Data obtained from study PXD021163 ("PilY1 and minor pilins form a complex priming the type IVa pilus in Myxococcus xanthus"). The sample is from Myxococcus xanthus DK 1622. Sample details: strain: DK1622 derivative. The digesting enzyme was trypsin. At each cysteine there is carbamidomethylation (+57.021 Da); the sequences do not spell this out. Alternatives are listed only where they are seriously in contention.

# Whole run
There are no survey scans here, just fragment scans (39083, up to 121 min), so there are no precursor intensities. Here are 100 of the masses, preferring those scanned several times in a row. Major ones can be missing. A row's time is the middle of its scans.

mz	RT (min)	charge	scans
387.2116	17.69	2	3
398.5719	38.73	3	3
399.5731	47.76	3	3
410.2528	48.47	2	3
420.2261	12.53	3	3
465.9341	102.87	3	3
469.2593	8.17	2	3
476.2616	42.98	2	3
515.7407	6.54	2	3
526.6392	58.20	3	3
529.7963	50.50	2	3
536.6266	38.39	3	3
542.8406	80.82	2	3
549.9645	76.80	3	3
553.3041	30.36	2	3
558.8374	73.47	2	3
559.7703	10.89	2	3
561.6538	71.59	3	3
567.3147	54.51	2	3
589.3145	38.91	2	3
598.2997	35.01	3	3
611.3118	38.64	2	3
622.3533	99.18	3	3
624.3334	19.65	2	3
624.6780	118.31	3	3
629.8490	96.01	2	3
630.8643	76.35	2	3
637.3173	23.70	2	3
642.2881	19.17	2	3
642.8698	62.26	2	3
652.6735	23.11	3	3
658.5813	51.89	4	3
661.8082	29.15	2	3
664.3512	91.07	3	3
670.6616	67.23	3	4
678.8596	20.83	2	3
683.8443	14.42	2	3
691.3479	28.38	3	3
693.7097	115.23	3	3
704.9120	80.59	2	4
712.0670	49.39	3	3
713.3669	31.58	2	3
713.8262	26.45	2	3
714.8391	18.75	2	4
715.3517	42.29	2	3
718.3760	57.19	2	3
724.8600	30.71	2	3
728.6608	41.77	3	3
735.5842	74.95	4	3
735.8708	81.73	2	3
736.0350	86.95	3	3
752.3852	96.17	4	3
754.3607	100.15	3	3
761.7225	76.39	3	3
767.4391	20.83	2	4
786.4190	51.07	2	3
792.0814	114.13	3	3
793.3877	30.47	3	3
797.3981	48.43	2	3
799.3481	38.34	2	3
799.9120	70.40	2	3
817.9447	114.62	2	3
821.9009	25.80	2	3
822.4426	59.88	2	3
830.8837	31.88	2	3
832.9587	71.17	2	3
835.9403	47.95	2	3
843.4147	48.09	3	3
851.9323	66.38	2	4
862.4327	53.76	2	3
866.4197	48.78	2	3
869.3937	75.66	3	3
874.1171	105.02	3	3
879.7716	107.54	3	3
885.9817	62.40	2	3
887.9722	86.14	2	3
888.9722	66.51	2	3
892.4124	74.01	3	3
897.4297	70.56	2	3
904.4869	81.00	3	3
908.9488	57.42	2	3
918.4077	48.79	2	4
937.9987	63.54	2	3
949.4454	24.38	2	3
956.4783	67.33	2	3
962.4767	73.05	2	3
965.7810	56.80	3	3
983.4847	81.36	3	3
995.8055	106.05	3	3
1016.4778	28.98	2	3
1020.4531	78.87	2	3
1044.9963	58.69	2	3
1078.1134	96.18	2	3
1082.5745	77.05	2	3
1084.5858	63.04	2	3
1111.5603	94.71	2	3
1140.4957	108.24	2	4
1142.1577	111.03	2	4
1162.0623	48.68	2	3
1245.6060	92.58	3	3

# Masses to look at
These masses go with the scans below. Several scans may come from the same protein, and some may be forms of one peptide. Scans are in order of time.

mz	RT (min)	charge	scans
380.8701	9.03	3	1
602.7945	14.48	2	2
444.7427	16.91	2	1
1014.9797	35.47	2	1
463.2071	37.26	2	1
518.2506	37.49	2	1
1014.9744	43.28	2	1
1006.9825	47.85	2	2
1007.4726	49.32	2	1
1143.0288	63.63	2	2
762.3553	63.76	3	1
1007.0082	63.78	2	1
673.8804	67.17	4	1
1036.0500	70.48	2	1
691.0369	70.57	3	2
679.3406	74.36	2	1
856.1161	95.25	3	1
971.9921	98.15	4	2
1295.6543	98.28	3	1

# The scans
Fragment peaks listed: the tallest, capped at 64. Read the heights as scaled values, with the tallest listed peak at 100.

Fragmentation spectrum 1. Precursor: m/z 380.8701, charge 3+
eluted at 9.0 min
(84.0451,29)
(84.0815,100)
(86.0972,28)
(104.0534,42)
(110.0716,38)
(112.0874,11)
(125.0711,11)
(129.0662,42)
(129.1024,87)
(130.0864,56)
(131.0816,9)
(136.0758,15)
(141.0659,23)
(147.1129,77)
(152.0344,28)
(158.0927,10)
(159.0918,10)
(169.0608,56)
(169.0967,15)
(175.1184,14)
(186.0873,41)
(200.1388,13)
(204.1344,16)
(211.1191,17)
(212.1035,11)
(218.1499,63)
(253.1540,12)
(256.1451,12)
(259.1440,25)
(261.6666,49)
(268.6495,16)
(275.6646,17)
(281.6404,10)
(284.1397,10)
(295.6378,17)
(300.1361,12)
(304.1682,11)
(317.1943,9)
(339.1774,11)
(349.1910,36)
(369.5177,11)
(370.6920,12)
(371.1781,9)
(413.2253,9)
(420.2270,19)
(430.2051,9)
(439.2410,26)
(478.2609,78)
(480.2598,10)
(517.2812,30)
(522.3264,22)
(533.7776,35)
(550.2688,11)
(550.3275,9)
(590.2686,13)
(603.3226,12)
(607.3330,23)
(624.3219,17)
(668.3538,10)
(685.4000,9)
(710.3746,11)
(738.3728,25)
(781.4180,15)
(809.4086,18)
ID: GQARPNPAMAK, probability 0.99
Peak identities:
84.0815  Imm-K-17
129.1024  y1-18
478.2609  y9^2
147.1129  y1
218.1499  y2
169.0608  b2-17
130.0864  y1-17
104.0534  Imm-M
186.0873  b2
349.1910  y3
533.7776  y10-17^2
517.2812  y5
84.0451  Imm-Q-17
439.2410  internal ARPN
259.1440  y5^2
420.2270  y4
624.3219  b6
200.1388  y2-18
300.1361  internal PAM
112.0874  Imm-R-17
158.0927  a2
413.2253  b4
371.1781  internal PAMA

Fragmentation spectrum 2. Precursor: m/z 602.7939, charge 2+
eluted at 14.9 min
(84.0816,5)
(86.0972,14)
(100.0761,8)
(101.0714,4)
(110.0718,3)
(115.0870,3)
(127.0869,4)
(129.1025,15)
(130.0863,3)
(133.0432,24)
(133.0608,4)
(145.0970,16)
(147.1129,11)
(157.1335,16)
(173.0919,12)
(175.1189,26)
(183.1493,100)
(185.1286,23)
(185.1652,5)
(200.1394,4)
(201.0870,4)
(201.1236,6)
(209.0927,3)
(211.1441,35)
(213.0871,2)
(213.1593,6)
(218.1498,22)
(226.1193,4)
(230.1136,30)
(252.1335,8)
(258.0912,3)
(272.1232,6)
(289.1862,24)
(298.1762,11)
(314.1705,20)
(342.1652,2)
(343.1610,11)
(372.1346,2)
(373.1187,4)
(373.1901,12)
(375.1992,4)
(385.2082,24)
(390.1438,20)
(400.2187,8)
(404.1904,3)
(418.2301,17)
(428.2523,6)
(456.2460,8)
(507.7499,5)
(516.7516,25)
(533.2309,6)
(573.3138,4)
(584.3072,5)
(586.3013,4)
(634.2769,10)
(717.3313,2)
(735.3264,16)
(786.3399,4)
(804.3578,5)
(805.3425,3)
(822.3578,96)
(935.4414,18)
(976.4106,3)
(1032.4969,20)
ID: ATPISTTENDR, probability 0.99
Peak identities:
822.3578  y7
175.1189  y1
516.7516  y9^2
1032.4969  y9
935.4414  y8
735.3264  y6
145.0970  a2
86.0972  Imm-L/I
173.0919  b2
298.1762  internal PIS
634.2769  y5
252.1335  b3-18
533.2309  y4
507.7499  y9-18^2
404.1904  y3

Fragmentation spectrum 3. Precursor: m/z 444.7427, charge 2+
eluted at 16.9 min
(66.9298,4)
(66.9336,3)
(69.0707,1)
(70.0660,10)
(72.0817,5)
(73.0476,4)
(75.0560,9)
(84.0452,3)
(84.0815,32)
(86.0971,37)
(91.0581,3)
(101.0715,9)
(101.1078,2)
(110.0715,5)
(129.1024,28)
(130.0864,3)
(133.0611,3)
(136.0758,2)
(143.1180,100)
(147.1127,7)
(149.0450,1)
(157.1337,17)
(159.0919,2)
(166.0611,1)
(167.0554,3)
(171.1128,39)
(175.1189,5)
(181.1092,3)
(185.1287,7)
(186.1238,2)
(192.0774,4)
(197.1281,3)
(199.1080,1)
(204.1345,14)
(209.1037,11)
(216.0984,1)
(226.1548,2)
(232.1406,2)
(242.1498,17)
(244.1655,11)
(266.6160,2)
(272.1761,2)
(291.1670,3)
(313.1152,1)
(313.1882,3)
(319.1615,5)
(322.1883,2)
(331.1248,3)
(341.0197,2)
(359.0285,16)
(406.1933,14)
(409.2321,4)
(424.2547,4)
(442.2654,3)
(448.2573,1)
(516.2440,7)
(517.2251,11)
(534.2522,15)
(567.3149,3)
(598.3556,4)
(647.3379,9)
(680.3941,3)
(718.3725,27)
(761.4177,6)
ID: GIAIQSDGK, probability 0.99
Peak identities:
143.1180  a2
171.1128  b2
86.0971  Imm-L/I
84.0815  Imm-K-17
129.1024  y1-18
718.3725  y7
242.1498  b3
157.1337  internal IA-28
534.2522  y5
406.1933  y4
204.1345  y2
517.2251  y5-17
647.3379  y6
101.0715  Imm-Q
516.2440  y5-18
147.1127  y1
185.1287  internal IA
319.1615  y3
313.1882  internal AIQ
331.1248  internal QSD
130.0864  y1-17
84.0452  Imm-Q-17
101.1078  Imm-K
186.1238  y2-18
216.0984  internal QS
313.1152  internal QSD-18
Further peaks fit a co-eluting peptide: KYGVPTPK/2 at m/z 445.26, with y2 244.1655, y4 442.2654, b4 448.2573, y6 598.3556, y7 761.4177

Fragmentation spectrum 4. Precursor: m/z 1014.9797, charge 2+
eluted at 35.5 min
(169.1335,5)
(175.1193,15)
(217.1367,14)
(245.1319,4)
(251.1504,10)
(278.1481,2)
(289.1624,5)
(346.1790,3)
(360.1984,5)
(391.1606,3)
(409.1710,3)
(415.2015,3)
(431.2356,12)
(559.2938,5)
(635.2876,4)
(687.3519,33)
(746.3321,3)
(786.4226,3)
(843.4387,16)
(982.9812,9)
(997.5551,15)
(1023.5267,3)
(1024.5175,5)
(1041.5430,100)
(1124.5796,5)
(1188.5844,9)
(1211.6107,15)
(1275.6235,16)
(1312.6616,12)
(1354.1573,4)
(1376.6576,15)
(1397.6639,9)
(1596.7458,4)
ID: IMTSGYTSM(+15.99)PTGVGAQAANR, probability 0.99
Peak identities:
1041.5430  y11
687.3519  y7
843.4387  y9
1376.6576  y14
175.1193  y1
1211.6107  y13-64
217.1367  a2
1312.6616  y14-64
431.2356  y4
1188.5844  y12
982.9812  precursor-64^2
1024.5175  y11-17
1124.5796  y12-64
289.1624  y2
360.1984  y3
559.2938  y5
245.1319  b2
635.2876  b6-18
1596.7458  y16
409.1710  internal TSGY
1023.5267  y11-18
415.2015  b4-18
786.4226  y8
346.1790  b3

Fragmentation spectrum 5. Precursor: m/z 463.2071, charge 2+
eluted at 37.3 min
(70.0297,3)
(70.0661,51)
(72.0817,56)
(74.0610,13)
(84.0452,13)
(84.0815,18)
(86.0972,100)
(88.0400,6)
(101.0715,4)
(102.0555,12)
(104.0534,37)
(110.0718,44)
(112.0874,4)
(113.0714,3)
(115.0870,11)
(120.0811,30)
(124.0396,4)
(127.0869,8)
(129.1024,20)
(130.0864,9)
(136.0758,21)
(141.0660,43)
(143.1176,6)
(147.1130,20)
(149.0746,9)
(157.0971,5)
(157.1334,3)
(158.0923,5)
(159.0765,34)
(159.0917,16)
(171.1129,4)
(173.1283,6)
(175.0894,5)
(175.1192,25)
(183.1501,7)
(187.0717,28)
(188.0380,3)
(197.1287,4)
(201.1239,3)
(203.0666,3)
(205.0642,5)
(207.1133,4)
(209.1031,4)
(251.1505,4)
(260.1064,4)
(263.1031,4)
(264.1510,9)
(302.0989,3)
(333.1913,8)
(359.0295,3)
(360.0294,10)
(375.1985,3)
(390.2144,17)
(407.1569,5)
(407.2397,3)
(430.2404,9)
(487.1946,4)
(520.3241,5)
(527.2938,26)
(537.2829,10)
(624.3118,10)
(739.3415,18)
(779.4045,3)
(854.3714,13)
ID: ADDSFGWK, probability 0.99
Peak identities:
159.0765  a2
120.0811  Imm-F
187.0717  b2
129.1024  y1-18
147.1130  y1
739.3415  y6
84.0815  Imm-K-17
390.2144  y3
159.0917  Imm-W
854.3714  y7
537.2829  y4
624.3118  y5
130.0864  y1-17
333.1913  y2
88.0400  Imm-D
407.1569  internal DSFG
302.0989  b3

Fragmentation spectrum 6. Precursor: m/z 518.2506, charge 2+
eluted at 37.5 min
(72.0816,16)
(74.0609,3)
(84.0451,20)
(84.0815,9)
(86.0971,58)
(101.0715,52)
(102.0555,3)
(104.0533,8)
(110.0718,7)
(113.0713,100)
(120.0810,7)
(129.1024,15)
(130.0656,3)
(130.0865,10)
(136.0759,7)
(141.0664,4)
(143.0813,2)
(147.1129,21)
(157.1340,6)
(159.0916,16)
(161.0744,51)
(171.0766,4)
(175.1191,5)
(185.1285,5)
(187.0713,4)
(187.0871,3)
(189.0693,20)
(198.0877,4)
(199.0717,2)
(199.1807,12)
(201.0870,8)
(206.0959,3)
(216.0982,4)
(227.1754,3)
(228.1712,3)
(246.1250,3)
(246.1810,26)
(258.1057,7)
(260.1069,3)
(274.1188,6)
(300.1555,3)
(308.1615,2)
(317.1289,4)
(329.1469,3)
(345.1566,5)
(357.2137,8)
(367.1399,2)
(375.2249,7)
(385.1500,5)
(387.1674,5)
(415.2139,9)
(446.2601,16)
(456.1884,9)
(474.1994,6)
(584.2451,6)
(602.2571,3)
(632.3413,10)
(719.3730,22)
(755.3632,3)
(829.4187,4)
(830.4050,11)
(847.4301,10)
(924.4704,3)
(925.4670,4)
ID: GMQSWAEVK, probability 0.99
Peak identities:
101.0715  Imm-Q
161.0744  a2
246.1810  y2
719.3730  y6
147.1129  y1
189.0693  b2
84.0451  Imm-E-18
72.0816  Imm-V
159.0916  Imm-W
446.2601  y4
129.1024  y1-18
830.4050  y7-17
130.0865  y1-17
847.4301  y7
632.3413  y5
415.2139  y7-18^2
84.0815  Imm-K-17
104.0533  Imm-M
357.2137  y3-18
375.2249  y3
474.1994  internal SWAE
387.1674  internal WAE
345.1566  internal SWA
829.4187  y7-18
317.1289  b3
300.1555  internal AEV
228.1712  y2-18
102.0555  Imm-E
308.1615  y5-17^2

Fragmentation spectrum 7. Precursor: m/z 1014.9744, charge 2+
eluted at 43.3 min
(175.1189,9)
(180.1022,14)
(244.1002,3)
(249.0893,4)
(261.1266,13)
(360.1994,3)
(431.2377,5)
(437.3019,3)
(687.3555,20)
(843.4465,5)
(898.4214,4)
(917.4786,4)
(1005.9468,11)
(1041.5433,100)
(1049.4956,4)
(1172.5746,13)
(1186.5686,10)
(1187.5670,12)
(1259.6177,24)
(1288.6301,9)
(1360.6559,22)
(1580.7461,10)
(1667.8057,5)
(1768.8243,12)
The same precursor as scan 4, but 8 min later. A modification may sit on another residue here, which would move the fragments between the two sites. Recurring here: that scan's y1, y3, y4, y7, y9 and y11.
ID: IM(+15.99)TSGYTSMPTGVGAQAANR, probability 0.99
Peak identities:
1041.5433  y11
1259.6177  y13
1360.6559  y14
687.3555  y7
261.1266  b2
1172.5746  y12
1768.8243  y18
1580.7461  y16
175.1189  y1
431.2377  y4
843.4465  y9
249.0893  internal M(+15.99)T
360.1994  y3

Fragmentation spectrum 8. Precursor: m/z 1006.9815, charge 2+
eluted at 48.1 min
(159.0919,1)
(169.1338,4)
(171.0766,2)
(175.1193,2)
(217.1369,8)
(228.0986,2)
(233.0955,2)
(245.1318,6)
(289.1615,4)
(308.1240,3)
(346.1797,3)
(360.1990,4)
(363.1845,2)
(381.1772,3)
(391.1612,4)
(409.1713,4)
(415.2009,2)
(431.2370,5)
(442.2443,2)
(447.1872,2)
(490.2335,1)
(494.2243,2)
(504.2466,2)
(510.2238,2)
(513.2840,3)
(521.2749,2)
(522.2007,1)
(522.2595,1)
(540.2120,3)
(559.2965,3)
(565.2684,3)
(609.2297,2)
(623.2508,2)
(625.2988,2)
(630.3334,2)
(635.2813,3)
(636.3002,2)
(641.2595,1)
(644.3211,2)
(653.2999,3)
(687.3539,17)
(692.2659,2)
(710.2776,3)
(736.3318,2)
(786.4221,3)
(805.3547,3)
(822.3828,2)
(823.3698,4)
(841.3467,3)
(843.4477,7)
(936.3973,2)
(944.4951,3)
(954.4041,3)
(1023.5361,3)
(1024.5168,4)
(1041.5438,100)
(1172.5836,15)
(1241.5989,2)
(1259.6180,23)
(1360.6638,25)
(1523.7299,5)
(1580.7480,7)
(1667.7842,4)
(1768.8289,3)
Relative to scan 7, this peptide measures about 15.99 Da lighter. The peaks in common include scan 7's y7, y9, y11, y12, y13, y14, y16 and y18.
ID: IMTSGYTSMPTGVGAQAANR, probability 0.99
Peak identities:
1041.5438  y11
1360.6638  y14
1259.6180  y13
687.3539  y7
1172.5836  y12
217.1369  a2
843.4477  y9
1580.7480  y16
245.1318  b2
1523.7299  y15
431.2370  y4
1024.5168  y11-17
1667.7842  y17
409.1713  internal TSGY
823.3698  b8-18
289.1615  y2
360.1990  y3
944.4951  y10
559.2965  y5
635.2813  b6-18
1768.8289  y18
954.4041  b9-18
346.1797  b3
786.4221  y8
308.1240  internal SGY
1023.5361  y11-18
653.2999  b6
175.1193  y1
233.0955  internal MT
415.2009  b4-18
630.3334  y6
625.2988  a6
736.3318  b7-18
521.2749  y11^2
1241.5989  y13-18
490.2335  b5

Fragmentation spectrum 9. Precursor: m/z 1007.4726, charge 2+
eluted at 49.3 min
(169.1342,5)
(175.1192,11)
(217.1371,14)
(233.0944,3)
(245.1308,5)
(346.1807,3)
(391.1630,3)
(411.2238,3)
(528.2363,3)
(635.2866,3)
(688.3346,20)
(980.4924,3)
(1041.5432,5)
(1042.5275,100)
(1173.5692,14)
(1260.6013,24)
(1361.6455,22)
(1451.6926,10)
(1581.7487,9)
Against scan 8, this peptide measures about 0.98 Da heavier. Recurring here: that scan's b2, b3 and y1. Moved by the same mass: that scan's y7 to 688.3346, y11 to 1042.5275, y12 to 1173.5692, y13 to 1260.6013, y14 to 1361.6455.
ID: IMTSGYTSMPTGVGAQAAN(+0.98)R, probability 0.85
Peak identities:
1042.5275  y11
1260.6013  y13
1361.6455  y14
688.3346  y7
1173.5692  y12
217.1371  a2
175.1192  y1
1581.7487  y16
245.1308  b2
635.2866  b6-18
233.0944  internal MT
346.1807  b3

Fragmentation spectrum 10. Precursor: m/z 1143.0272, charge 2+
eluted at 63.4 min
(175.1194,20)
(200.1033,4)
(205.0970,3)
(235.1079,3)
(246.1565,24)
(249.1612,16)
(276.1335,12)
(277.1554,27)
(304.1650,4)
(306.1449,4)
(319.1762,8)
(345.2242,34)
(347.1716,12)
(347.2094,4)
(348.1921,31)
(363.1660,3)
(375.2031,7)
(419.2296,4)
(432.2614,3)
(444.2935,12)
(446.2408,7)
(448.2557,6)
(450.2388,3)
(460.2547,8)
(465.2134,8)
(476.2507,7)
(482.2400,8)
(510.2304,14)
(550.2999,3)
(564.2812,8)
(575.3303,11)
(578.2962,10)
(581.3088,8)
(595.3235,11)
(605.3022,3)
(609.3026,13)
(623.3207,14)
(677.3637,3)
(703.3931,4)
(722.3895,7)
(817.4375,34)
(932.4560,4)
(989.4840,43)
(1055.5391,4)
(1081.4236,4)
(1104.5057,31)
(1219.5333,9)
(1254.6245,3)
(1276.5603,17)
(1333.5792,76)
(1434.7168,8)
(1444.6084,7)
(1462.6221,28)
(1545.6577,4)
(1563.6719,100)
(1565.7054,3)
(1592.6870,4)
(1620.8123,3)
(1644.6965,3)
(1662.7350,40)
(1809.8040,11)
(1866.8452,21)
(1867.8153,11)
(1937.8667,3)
ID: IYAAGFVTEGGDN(+0.98)GDNQMVVAR, probability 0.99
Peak identities:
1563.6719  y15
1333.5792  y13
989.4840  y9
1662.7350  y16
817.4375  y7
345.2242  y3
1104.5057  y10
348.1921  b3
1462.6221  y14
277.1554  b2
246.1565  y2
1866.8452  y18
175.1194  y1
1276.5603  y12
249.1612  a2
623.3207  b6
276.1335  internal AGF
444.2935  y4
347.1716  internal AAGF
1809.8040  y17
575.3303  y5
595.3235  a6
1219.5333  y11
722.3895  b7
476.2507  b5
375.2031  internal AGFV
1444.6084  y14-18
448.2557  a5
703.3931  y6
306.1449  internal YAA
1545.6577  y15-18
304.1650  internal GFV
932.4560  y8
419.2296  b4
200.1033  internal AAG
363.1660  internal YAAG
1937.8667  y19
205.0970  internal GF
235.1079  internal YA
605.3022  b6-18

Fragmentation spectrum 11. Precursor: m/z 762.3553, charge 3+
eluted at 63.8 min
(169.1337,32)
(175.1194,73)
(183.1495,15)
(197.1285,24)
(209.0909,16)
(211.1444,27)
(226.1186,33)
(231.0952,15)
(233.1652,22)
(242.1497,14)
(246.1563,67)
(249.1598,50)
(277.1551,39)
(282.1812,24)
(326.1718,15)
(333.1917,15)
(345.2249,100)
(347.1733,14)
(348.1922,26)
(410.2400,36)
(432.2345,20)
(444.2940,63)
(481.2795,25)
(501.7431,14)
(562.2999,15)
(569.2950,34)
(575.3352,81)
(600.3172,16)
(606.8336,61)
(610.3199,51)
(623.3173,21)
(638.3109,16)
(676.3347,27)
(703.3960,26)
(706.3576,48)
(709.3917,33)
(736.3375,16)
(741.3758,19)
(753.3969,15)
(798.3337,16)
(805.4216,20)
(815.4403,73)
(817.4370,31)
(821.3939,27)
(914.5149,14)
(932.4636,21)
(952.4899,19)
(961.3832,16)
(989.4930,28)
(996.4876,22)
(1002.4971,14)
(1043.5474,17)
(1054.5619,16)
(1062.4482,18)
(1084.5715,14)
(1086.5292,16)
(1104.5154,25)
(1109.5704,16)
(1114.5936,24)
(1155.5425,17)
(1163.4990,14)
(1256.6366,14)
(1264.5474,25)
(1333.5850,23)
Same neutral mass as scan 10, in a different charge state and at about the same time. Recurring here: scan 10's y4, y5, y6, y7, y8, y9, y10 and y13.
ID: IYAAGFVTEGGDN(+0.98)GDNQMVVAR, probability 0.98
Peak identities:
345.2249  y3
575.3352  y5
175.1194  y1
246.1563  y2
444.2940  y4
249.1598  a2
277.1551  b2
817.4370  y7
989.4930  y9
703.3960  y6
348.1922  b3
1104.5154  y10
1333.5850  y13
932.4636  y8
623.3173  b6
805.4216  b8-18
347.1733  internal AAGF

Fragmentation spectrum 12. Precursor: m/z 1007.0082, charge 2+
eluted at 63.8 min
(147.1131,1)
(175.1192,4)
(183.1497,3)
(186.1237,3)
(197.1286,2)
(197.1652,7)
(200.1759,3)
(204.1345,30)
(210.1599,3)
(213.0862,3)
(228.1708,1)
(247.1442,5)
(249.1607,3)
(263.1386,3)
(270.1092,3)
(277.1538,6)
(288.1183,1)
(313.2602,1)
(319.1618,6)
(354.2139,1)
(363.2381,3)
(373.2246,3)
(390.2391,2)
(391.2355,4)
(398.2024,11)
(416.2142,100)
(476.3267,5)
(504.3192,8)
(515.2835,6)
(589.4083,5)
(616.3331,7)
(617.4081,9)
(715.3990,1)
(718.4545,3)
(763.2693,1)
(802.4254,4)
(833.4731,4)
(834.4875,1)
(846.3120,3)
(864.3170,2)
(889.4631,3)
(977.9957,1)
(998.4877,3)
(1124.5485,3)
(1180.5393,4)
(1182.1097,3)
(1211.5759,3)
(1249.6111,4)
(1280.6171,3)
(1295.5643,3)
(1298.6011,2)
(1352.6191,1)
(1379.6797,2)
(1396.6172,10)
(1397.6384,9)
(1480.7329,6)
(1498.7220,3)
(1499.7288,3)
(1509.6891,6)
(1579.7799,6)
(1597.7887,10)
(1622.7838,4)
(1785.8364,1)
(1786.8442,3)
ID: KVYLLTDCMSSVTVPDGK, probability 0.99
Peak identities:
416.2142  y4
204.1345  y2
398.2024  y4-18
1396.6172  y13
1597.7887  b14
617.4081  b5
504.3192  b4
616.3331  y6
515.2835  y5
1480.7329  b13-18
1509.6891  y14
277.1538  internal YL
1579.7799  b14-18
319.1618  y3
476.3267  a4
589.4083  a5
833.4731  b7
1180.5393  y11
391.2355  b3
1622.7838  y15
802.4254  y8
1295.5643  y12
270.1092  internal PDG
1211.5759  b10
718.4545  b6
1499.7288  b13 13C
249.1607  internal YL-28
373.2246  b3-18
889.4631  y9
1124.5485  b9
263.1386  internal VY
998.4877  precursor-17^2
1498.7220  b13
1786.8442  y16 13C
1280.6171  b11-18
213.0862  internal PD
210.1599  b2-18
363.2381  a3
186.1237  y2-18
200.1759  a2
1379.6797  b12-18
1298.6011  b11
197.1286  internal VP
390.2391  internal YLL
228.1708  b2
1785.8364  y16
715.3990  y7
147.1131  y1

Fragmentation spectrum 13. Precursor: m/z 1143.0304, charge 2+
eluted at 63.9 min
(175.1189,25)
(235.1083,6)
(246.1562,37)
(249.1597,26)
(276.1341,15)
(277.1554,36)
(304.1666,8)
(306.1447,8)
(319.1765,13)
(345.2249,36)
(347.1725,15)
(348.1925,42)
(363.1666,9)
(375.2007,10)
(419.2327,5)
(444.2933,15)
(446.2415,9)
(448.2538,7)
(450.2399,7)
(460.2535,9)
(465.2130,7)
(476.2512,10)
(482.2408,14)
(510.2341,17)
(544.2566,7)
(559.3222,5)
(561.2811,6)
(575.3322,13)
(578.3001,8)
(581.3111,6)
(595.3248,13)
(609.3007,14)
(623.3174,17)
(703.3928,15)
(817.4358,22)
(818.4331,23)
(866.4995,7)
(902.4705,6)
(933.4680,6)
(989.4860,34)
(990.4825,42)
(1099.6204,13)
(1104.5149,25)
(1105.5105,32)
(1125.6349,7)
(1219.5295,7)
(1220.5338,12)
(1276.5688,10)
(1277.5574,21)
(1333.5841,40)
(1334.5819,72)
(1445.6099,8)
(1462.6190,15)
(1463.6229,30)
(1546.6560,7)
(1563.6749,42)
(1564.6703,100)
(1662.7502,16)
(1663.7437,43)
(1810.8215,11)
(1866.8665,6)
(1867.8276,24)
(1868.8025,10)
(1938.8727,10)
Same neutral mass as scan 11, at another charge and at about the same time. Recurring here: that scan's y3, y4, y5, y6, y7, y9, y10 and y13.
ID: IYAAGFVTEGGDN(+0.98)GDNQMVVAR, probability 0.95
Peak identities:
1564.6703  b16-18
348.1925  b3
1563.6749  y15
990.4825  y9 13C
1333.5841  y13
246.1562  y2
277.1554  b2
345.2249  y3
989.4860  y9
1105.5105  y10 13C
249.1597  a2
175.1189  y1
1104.5149  y10
817.4358  y7
623.3174  b6
1662.7502  y16
1462.6190  y14
703.3928  y6
444.2933  y4
347.1725  internal AAGF
276.1341  internal AGF
595.3248  a6
575.3322  y5
1276.5688  y12
375.2007  internal AGFV
476.2512  b5
363.1666  internal YAAG
1445.6099  y14-17
306.1447  internal YAA
304.1666  internal GFV
1546.6560  y15-17
448.2538  a5
1219.5295  y11
235.1083  internal YA
419.2327  b4

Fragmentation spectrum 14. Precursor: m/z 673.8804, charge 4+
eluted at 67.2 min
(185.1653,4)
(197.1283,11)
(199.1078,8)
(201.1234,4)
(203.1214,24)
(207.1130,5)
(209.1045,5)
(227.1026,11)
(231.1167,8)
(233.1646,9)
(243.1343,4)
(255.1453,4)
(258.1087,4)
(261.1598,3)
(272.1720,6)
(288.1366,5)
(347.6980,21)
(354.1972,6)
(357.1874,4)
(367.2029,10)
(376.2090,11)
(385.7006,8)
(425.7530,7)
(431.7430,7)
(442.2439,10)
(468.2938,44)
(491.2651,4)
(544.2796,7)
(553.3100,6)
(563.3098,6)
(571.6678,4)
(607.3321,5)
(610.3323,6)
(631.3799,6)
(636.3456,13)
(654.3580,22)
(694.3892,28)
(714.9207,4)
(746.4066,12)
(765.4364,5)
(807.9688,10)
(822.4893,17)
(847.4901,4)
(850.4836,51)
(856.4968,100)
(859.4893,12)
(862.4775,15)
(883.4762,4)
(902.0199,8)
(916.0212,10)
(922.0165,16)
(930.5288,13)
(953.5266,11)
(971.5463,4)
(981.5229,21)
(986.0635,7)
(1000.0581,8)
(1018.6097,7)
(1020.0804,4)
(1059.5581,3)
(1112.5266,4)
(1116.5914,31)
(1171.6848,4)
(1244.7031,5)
ID: no reliable match

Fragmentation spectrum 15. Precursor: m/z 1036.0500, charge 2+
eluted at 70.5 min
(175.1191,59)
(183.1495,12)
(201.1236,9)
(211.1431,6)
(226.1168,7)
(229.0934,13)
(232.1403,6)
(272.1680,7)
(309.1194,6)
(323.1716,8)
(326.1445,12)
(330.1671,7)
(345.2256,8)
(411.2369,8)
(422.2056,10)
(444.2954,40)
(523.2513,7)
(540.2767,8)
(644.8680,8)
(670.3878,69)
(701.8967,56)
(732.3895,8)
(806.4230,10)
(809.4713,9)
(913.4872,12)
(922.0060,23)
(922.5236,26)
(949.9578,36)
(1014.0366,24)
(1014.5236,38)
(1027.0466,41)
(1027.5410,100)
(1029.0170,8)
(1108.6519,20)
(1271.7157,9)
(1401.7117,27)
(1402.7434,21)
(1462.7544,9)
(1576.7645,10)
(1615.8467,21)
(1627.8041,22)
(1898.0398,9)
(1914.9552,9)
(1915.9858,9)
ID: GGNPLTENYSVLRPEVLGR, probability 0.99
Peak identities:
1027.5410  precursor-17^2
670.3878  y6
175.1191  y1
701.8967  y12^2
1027.0466  precursor-18^2
444.2954  y4
1401.7117  b13
922.0060  y16^2
1627.8041  b15
1615.8467  y14-17
1108.6519  y10-17
229.0934  b3
183.1495  internal PL-28
326.1445  b4
913.4872  y16-17^2
422.2056  b5-17
809.4713  y7-17
1271.7157  y11-17
345.2256  y3
540.2767  b6
644.8680  y11^2
523.2513  b6-17
211.1431  internal PL
309.1194  b4-17
232.1403  y2

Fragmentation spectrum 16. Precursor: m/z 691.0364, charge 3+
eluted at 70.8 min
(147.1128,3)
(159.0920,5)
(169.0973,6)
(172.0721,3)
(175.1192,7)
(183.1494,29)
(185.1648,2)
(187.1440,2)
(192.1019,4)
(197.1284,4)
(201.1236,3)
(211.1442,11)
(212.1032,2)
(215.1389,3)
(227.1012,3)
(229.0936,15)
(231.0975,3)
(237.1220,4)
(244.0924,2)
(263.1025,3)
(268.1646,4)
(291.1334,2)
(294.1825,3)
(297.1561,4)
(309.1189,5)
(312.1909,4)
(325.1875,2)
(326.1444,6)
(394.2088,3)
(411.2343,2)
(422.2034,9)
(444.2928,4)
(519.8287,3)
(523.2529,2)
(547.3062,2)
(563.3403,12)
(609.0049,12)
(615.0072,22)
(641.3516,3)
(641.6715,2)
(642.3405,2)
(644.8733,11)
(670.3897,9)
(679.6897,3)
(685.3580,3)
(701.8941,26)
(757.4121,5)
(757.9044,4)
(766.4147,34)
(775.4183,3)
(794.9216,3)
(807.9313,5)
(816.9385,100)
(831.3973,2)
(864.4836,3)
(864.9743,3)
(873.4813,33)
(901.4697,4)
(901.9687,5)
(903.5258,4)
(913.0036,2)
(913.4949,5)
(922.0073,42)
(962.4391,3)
The same neutral mass as scan 15, in a different charge state and at about the same time. Shared peaks include that scan's b3, b4, y1, y4, y6, y11^2, y12^2 and y16^2.
ID: GGNPLTENYSVLRPEVLGR, probability 0.99
Peak identities:
816.9385  y14^2
922.0073  y16^2
766.4147  y13^2
873.4813  y15^2
183.1494  internal PL-28
701.8941  y12^2
615.0072  y16^3
229.0936  b3
563.3403  y10^2
211.1442  internal PL
644.8733  y11^2
670.3897  y6
422.2034  b5-17
175.1192  y1
326.1444  b4
913.4949  y16-17^2
757.4121  y13-18^2
807.9313  y14-18^2
309.1189  b4-17
444.2928  y4
757.9044  y13-17^2
197.1284  internal LT-18
312.1909  internal PLT
864.4836  y15-18^2
685.3580  precursor-17^3
172.0721  internal GN
215.1389  internal LT
864.9743  y15-17^2
227.1012  internal PE
294.1825  internal PLT-18
519.8287  y9^2
231.0975  internal TE
212.1032  internal NP
523.2529  b6-17
187.1440  internal LT-28
913.0036  y16-18^2
325.1875  internal NPL
244.0924  internal EN

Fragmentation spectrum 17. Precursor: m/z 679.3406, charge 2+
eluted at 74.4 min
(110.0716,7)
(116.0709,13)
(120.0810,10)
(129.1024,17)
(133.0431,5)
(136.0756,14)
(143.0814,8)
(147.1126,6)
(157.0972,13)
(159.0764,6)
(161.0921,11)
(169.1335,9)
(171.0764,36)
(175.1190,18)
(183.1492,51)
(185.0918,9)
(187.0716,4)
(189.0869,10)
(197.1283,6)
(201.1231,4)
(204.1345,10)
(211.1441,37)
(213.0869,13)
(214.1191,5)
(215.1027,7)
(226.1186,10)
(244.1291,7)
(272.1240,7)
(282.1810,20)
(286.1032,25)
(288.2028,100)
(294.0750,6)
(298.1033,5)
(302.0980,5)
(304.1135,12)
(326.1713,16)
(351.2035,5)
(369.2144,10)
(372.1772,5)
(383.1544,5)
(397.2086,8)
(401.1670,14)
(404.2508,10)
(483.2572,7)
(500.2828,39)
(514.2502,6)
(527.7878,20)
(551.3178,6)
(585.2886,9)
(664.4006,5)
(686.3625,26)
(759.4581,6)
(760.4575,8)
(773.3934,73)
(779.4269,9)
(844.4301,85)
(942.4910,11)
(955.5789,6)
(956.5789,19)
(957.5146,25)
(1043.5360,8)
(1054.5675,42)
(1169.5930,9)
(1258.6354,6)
ID: STDPLASWPDLR, probability 0.99
Peak identities:
288.2028  y2
844.4301  y7
773.3934  y6
183.1492  internal PL-28
1054.5675  y9
500.2828  y4
211.1441  internal PL
171.0764  b2-18
686.3625  y5
286.1032  b3-18
957.5146  y8
282.1810  internal PLA
527.7878  y9^2
175.1190  y1
326.1713  internal DPL
401.1670  b4
213.0869  internal DP
304.1135  b3
161.0921  a2
189.0869  b2
369.2144  internal PLAS
1169.5930  y10
585.2886  b6
185.0918  internal DP-28
397.2086  internal DPLA
483.2572  y4-17
159.0764  internal AS
514.2502  b5
383.1544  b4-18
Further peaks fit a co-eluting peptide: VGSATYDLFSLGK/2 at m/z 679.35, with y1 147.1126, b2 157.0972, y2 204.1345, b3 244.1291, y4 404.2508, y5 551.3178, y6 664.4006, y7 779.4269, y8 942.4910, y9 1043.5360, y12 1258.6354

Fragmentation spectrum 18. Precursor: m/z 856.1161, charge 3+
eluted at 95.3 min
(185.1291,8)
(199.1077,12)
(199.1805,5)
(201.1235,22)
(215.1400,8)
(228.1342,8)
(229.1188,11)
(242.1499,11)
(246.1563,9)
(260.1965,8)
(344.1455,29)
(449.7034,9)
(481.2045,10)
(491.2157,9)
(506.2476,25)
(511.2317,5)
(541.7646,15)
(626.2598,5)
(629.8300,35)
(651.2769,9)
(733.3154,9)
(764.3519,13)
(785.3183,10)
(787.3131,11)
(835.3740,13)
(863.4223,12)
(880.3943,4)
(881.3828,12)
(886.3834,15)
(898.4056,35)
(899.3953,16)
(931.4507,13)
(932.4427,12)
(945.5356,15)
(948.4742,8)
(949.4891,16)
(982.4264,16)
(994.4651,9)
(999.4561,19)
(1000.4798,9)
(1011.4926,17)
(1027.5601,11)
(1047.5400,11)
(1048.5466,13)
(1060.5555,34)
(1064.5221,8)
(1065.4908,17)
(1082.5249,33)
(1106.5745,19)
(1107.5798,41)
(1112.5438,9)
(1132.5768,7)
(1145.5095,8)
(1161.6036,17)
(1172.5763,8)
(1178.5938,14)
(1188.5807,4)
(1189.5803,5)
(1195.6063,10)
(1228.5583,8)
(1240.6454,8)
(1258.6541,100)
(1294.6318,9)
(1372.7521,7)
ID: AGGNQNADGILAIIPTN(+0.98)GSAEEVIIK, probability 0.90
Peak identities:
1258.6541  y12
898.4056  b10
629.8300  y12^2
1060.5555  y10
1082.5249  b12
201.1235  internal EV-28
1011.4926  b11
1065.4908  b12-17
1161.6036  y11
945.5356  y9
1178.5938  b13-17
199.1077  internal PT
881.3828  b10-17
229.1188  internal EV
785.3183  b9
1195.6063  b13
994.4651  b11-17
1240.6454  y12-18
185.1291  internal LA
1064.5221  b12-18
260.1965  y2
880.3943  b10-18

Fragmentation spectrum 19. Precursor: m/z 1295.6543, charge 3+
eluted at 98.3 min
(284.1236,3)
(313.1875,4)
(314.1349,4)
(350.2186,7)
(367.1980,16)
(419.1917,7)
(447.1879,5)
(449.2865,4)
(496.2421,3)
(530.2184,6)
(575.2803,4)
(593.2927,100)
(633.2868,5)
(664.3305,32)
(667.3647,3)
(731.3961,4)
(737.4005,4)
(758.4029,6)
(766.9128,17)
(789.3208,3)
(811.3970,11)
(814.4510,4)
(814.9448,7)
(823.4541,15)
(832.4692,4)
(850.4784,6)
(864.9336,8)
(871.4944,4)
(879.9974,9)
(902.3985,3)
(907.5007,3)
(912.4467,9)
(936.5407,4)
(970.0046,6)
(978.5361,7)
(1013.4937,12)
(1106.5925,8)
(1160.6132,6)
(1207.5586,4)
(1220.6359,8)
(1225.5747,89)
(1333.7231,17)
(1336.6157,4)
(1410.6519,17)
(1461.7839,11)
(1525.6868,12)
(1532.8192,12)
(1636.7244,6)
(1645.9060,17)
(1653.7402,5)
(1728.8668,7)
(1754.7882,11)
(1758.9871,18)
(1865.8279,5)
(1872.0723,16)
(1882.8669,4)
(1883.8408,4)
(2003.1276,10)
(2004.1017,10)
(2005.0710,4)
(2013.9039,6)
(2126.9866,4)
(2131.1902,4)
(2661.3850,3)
ID: VLHVGSGSLGAQNIQALLLMQTQDGQPDTTFAPEGYK, probability 0.99
Peak identities:
593.2927  y5
1225.5747  y11
664.3305  y6
1758.9871  b18
766.9128  b16^2
1410.6519  y13
1645.9060  b17
1333.7231  b14
1872.0723  b19
367.1980  y3
823.4541  b17^2
1532.8192  b16
1525.6868  y14
1013.4937  y9
1754.7882  y16
811.3970  y7
1461.7839  b15
2003.1276  b20
912.4467  y8
879.9974  b18^2
1220.6359  b13
1106.5925  b12
978.5361  b11
350.2186  b3
814.9448  b17-17^2
758.4029  b16-17^2
2013.9039  y18
1636.7244  y15-17
850.4784  b9
1865.8279  y17-17
1653.7402  y15
447.1879  internal PEGY
633.2868  internal PDTTFA
313.1875  internal IQA
832.4692  b9-18
449.2865  b4
1207.5586  y11-18
731.3961  b15^2
814.4510  b17-18^2
575.2803  y5-18
737.4005  b8
936.5407  b19^2
2126.9866  y19
1336.6157  y12-17
314.1349  internal PDT
284.1236  internal PEG
907.5007  b10
496.2421  y4
667.3647  b14^2

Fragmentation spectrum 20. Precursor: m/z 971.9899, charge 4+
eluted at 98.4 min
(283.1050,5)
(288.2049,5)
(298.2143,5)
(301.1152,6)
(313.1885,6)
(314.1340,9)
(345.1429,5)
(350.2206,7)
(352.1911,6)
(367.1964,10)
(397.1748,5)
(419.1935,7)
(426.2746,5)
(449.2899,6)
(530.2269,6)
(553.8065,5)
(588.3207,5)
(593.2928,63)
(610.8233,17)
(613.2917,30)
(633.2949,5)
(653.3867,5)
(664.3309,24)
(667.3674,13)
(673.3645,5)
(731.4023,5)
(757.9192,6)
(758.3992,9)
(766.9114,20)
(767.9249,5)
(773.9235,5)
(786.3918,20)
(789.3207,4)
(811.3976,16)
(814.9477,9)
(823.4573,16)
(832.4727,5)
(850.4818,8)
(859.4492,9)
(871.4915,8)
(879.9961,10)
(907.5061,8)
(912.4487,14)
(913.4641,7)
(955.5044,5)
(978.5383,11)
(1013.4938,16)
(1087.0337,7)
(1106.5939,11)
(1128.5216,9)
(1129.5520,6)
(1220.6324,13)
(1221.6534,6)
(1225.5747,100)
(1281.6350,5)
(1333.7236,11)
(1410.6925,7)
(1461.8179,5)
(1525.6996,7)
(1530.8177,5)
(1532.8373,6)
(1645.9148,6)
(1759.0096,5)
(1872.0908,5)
The same neutral mass as scan 19, at another charge and at about the same time. The peaks in common include that scan's y3, y5, y6, y7, y8, y9, y11 and y14.
ID: VLHVGSGSLGAQNIQALLLMQTQDGQPDTTFAPEGYK, probability 0.99
Peak identities:
1225.5747  y11
593.2928  y5
613.2917  y11^2
664.3309  y6
766.9114  b16^2
610.8233  b13^2
1013.4938  y9
811.3976  y7
823.4573  b17^2
912.4487  y8
1220.6324  b13
667.3674  b14^2
978.5383  b11
1333.7236  b14
1106.5939  b12
879.9961  b18^2
367.1964  y3
314.1340  internal PDT
814.9477  b17-17^2
1128.5216  y10
758.3992  b16-17^2
871.4915  b18-17^2
850.4818  b9
907.5061  b10
1525.6996  y14
350.2206  b3
301.1152  internal QDG
449.2899  b4
313.1885  internal IQA
757.9192  b16-18^2
1645.9148  b17
1532.8373  b16
1759.0096  b18
832.4727  b9-18
1872.0908  b19
298.2143  internal ALL
553.8065  b12^2
426.2746  internal IQAL
345.1429  internal TQD
731.4023  b15^2

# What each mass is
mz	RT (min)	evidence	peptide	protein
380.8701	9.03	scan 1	GQARPNPAMAK	Nicotinamidase (Q1CWC1)
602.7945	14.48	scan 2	ATPISTTENDR	Conserved domain protein (Q1D2E4)
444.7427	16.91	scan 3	GIAIQSDGK	Conserved domain protein (Q1D2E4)
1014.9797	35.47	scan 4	IMTSGYTSM(+15.99)PTGVGAQAANR	Conserved domain protein (Q1D2E4)
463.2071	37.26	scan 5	ADDSFGWK	Conserved domain protein (Q1D2E4)
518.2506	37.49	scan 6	GMQSWAEVK	Nicotinamidase (Q1CWC1)
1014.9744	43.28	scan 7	IM(+15.99)TSGYTSMPTGVGAQAANR	Conserved domain protein (Q1D2E4)
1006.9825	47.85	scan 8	IMTSGYTSMPTGVGAQAANR	Conserved domain protein (Q1D2E4)
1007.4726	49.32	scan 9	IMTSGYTSMPTGVGAQAAN(+0.98)R	Conserved domain protein (Q1D2E4)
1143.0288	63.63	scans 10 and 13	IYAAGFVTEGGDN(+0.98)GDNQMVVAR	Conserved domain protein (Q1D2E4)
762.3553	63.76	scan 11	IYAAGFVTEGGDN(+0.98)GDNQMVVAR	Conserved domain protein (Q1D2E4)
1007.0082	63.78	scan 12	KVYLLTDCMSSVTVPDGK	Nicotinamidase (Q1CWC1)
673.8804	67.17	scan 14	unknown	-
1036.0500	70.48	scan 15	GGNPLTENYSVLRPEVLGR	Nicotinamidase (Q1CWC1)
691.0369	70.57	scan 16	GGNPLTENYSVLRPEVLGR	Nicotinamidase (Q1CWC1)
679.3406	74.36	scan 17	STDPLASWPDLR	Nicotinamidase (Q1CWC1)
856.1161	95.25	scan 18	AGGNQNADGILAIIPTN(+0.98)GSAEEVIIK	Conserved domain protein (Q1D2E4)
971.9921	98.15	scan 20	VLHVGSGSLGAQNIQALLLMQTQDGQPDTTFAPEGYK	Conserved domain protein (Q1D2E4)
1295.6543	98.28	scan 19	VLHVGSGSLGAQNIQALLLMQTQDGQPDTTFAPEGYK	Conserved domain protein (Q1D2E4)

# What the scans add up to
- Scans 1, 6, 12, 15, 16 and 17: 5 peptides of Nicotinamidase (MXAN_7189, Q1CWC1). These scans cover residues 143-153, 214-241, 296-313 and 341-352 of its 354 residues.
- Scans 2, 3, 4, 5, 7, 8, 9, 10, 11, 13, 18, 19 and 20: 7 peptides of Conserved domain protein (MXAN_5024, Q1D2E4). These scans cover residues 177-196, 208-215, 308-344, 374-410, 422-443 and 475-483 of its 493 residues.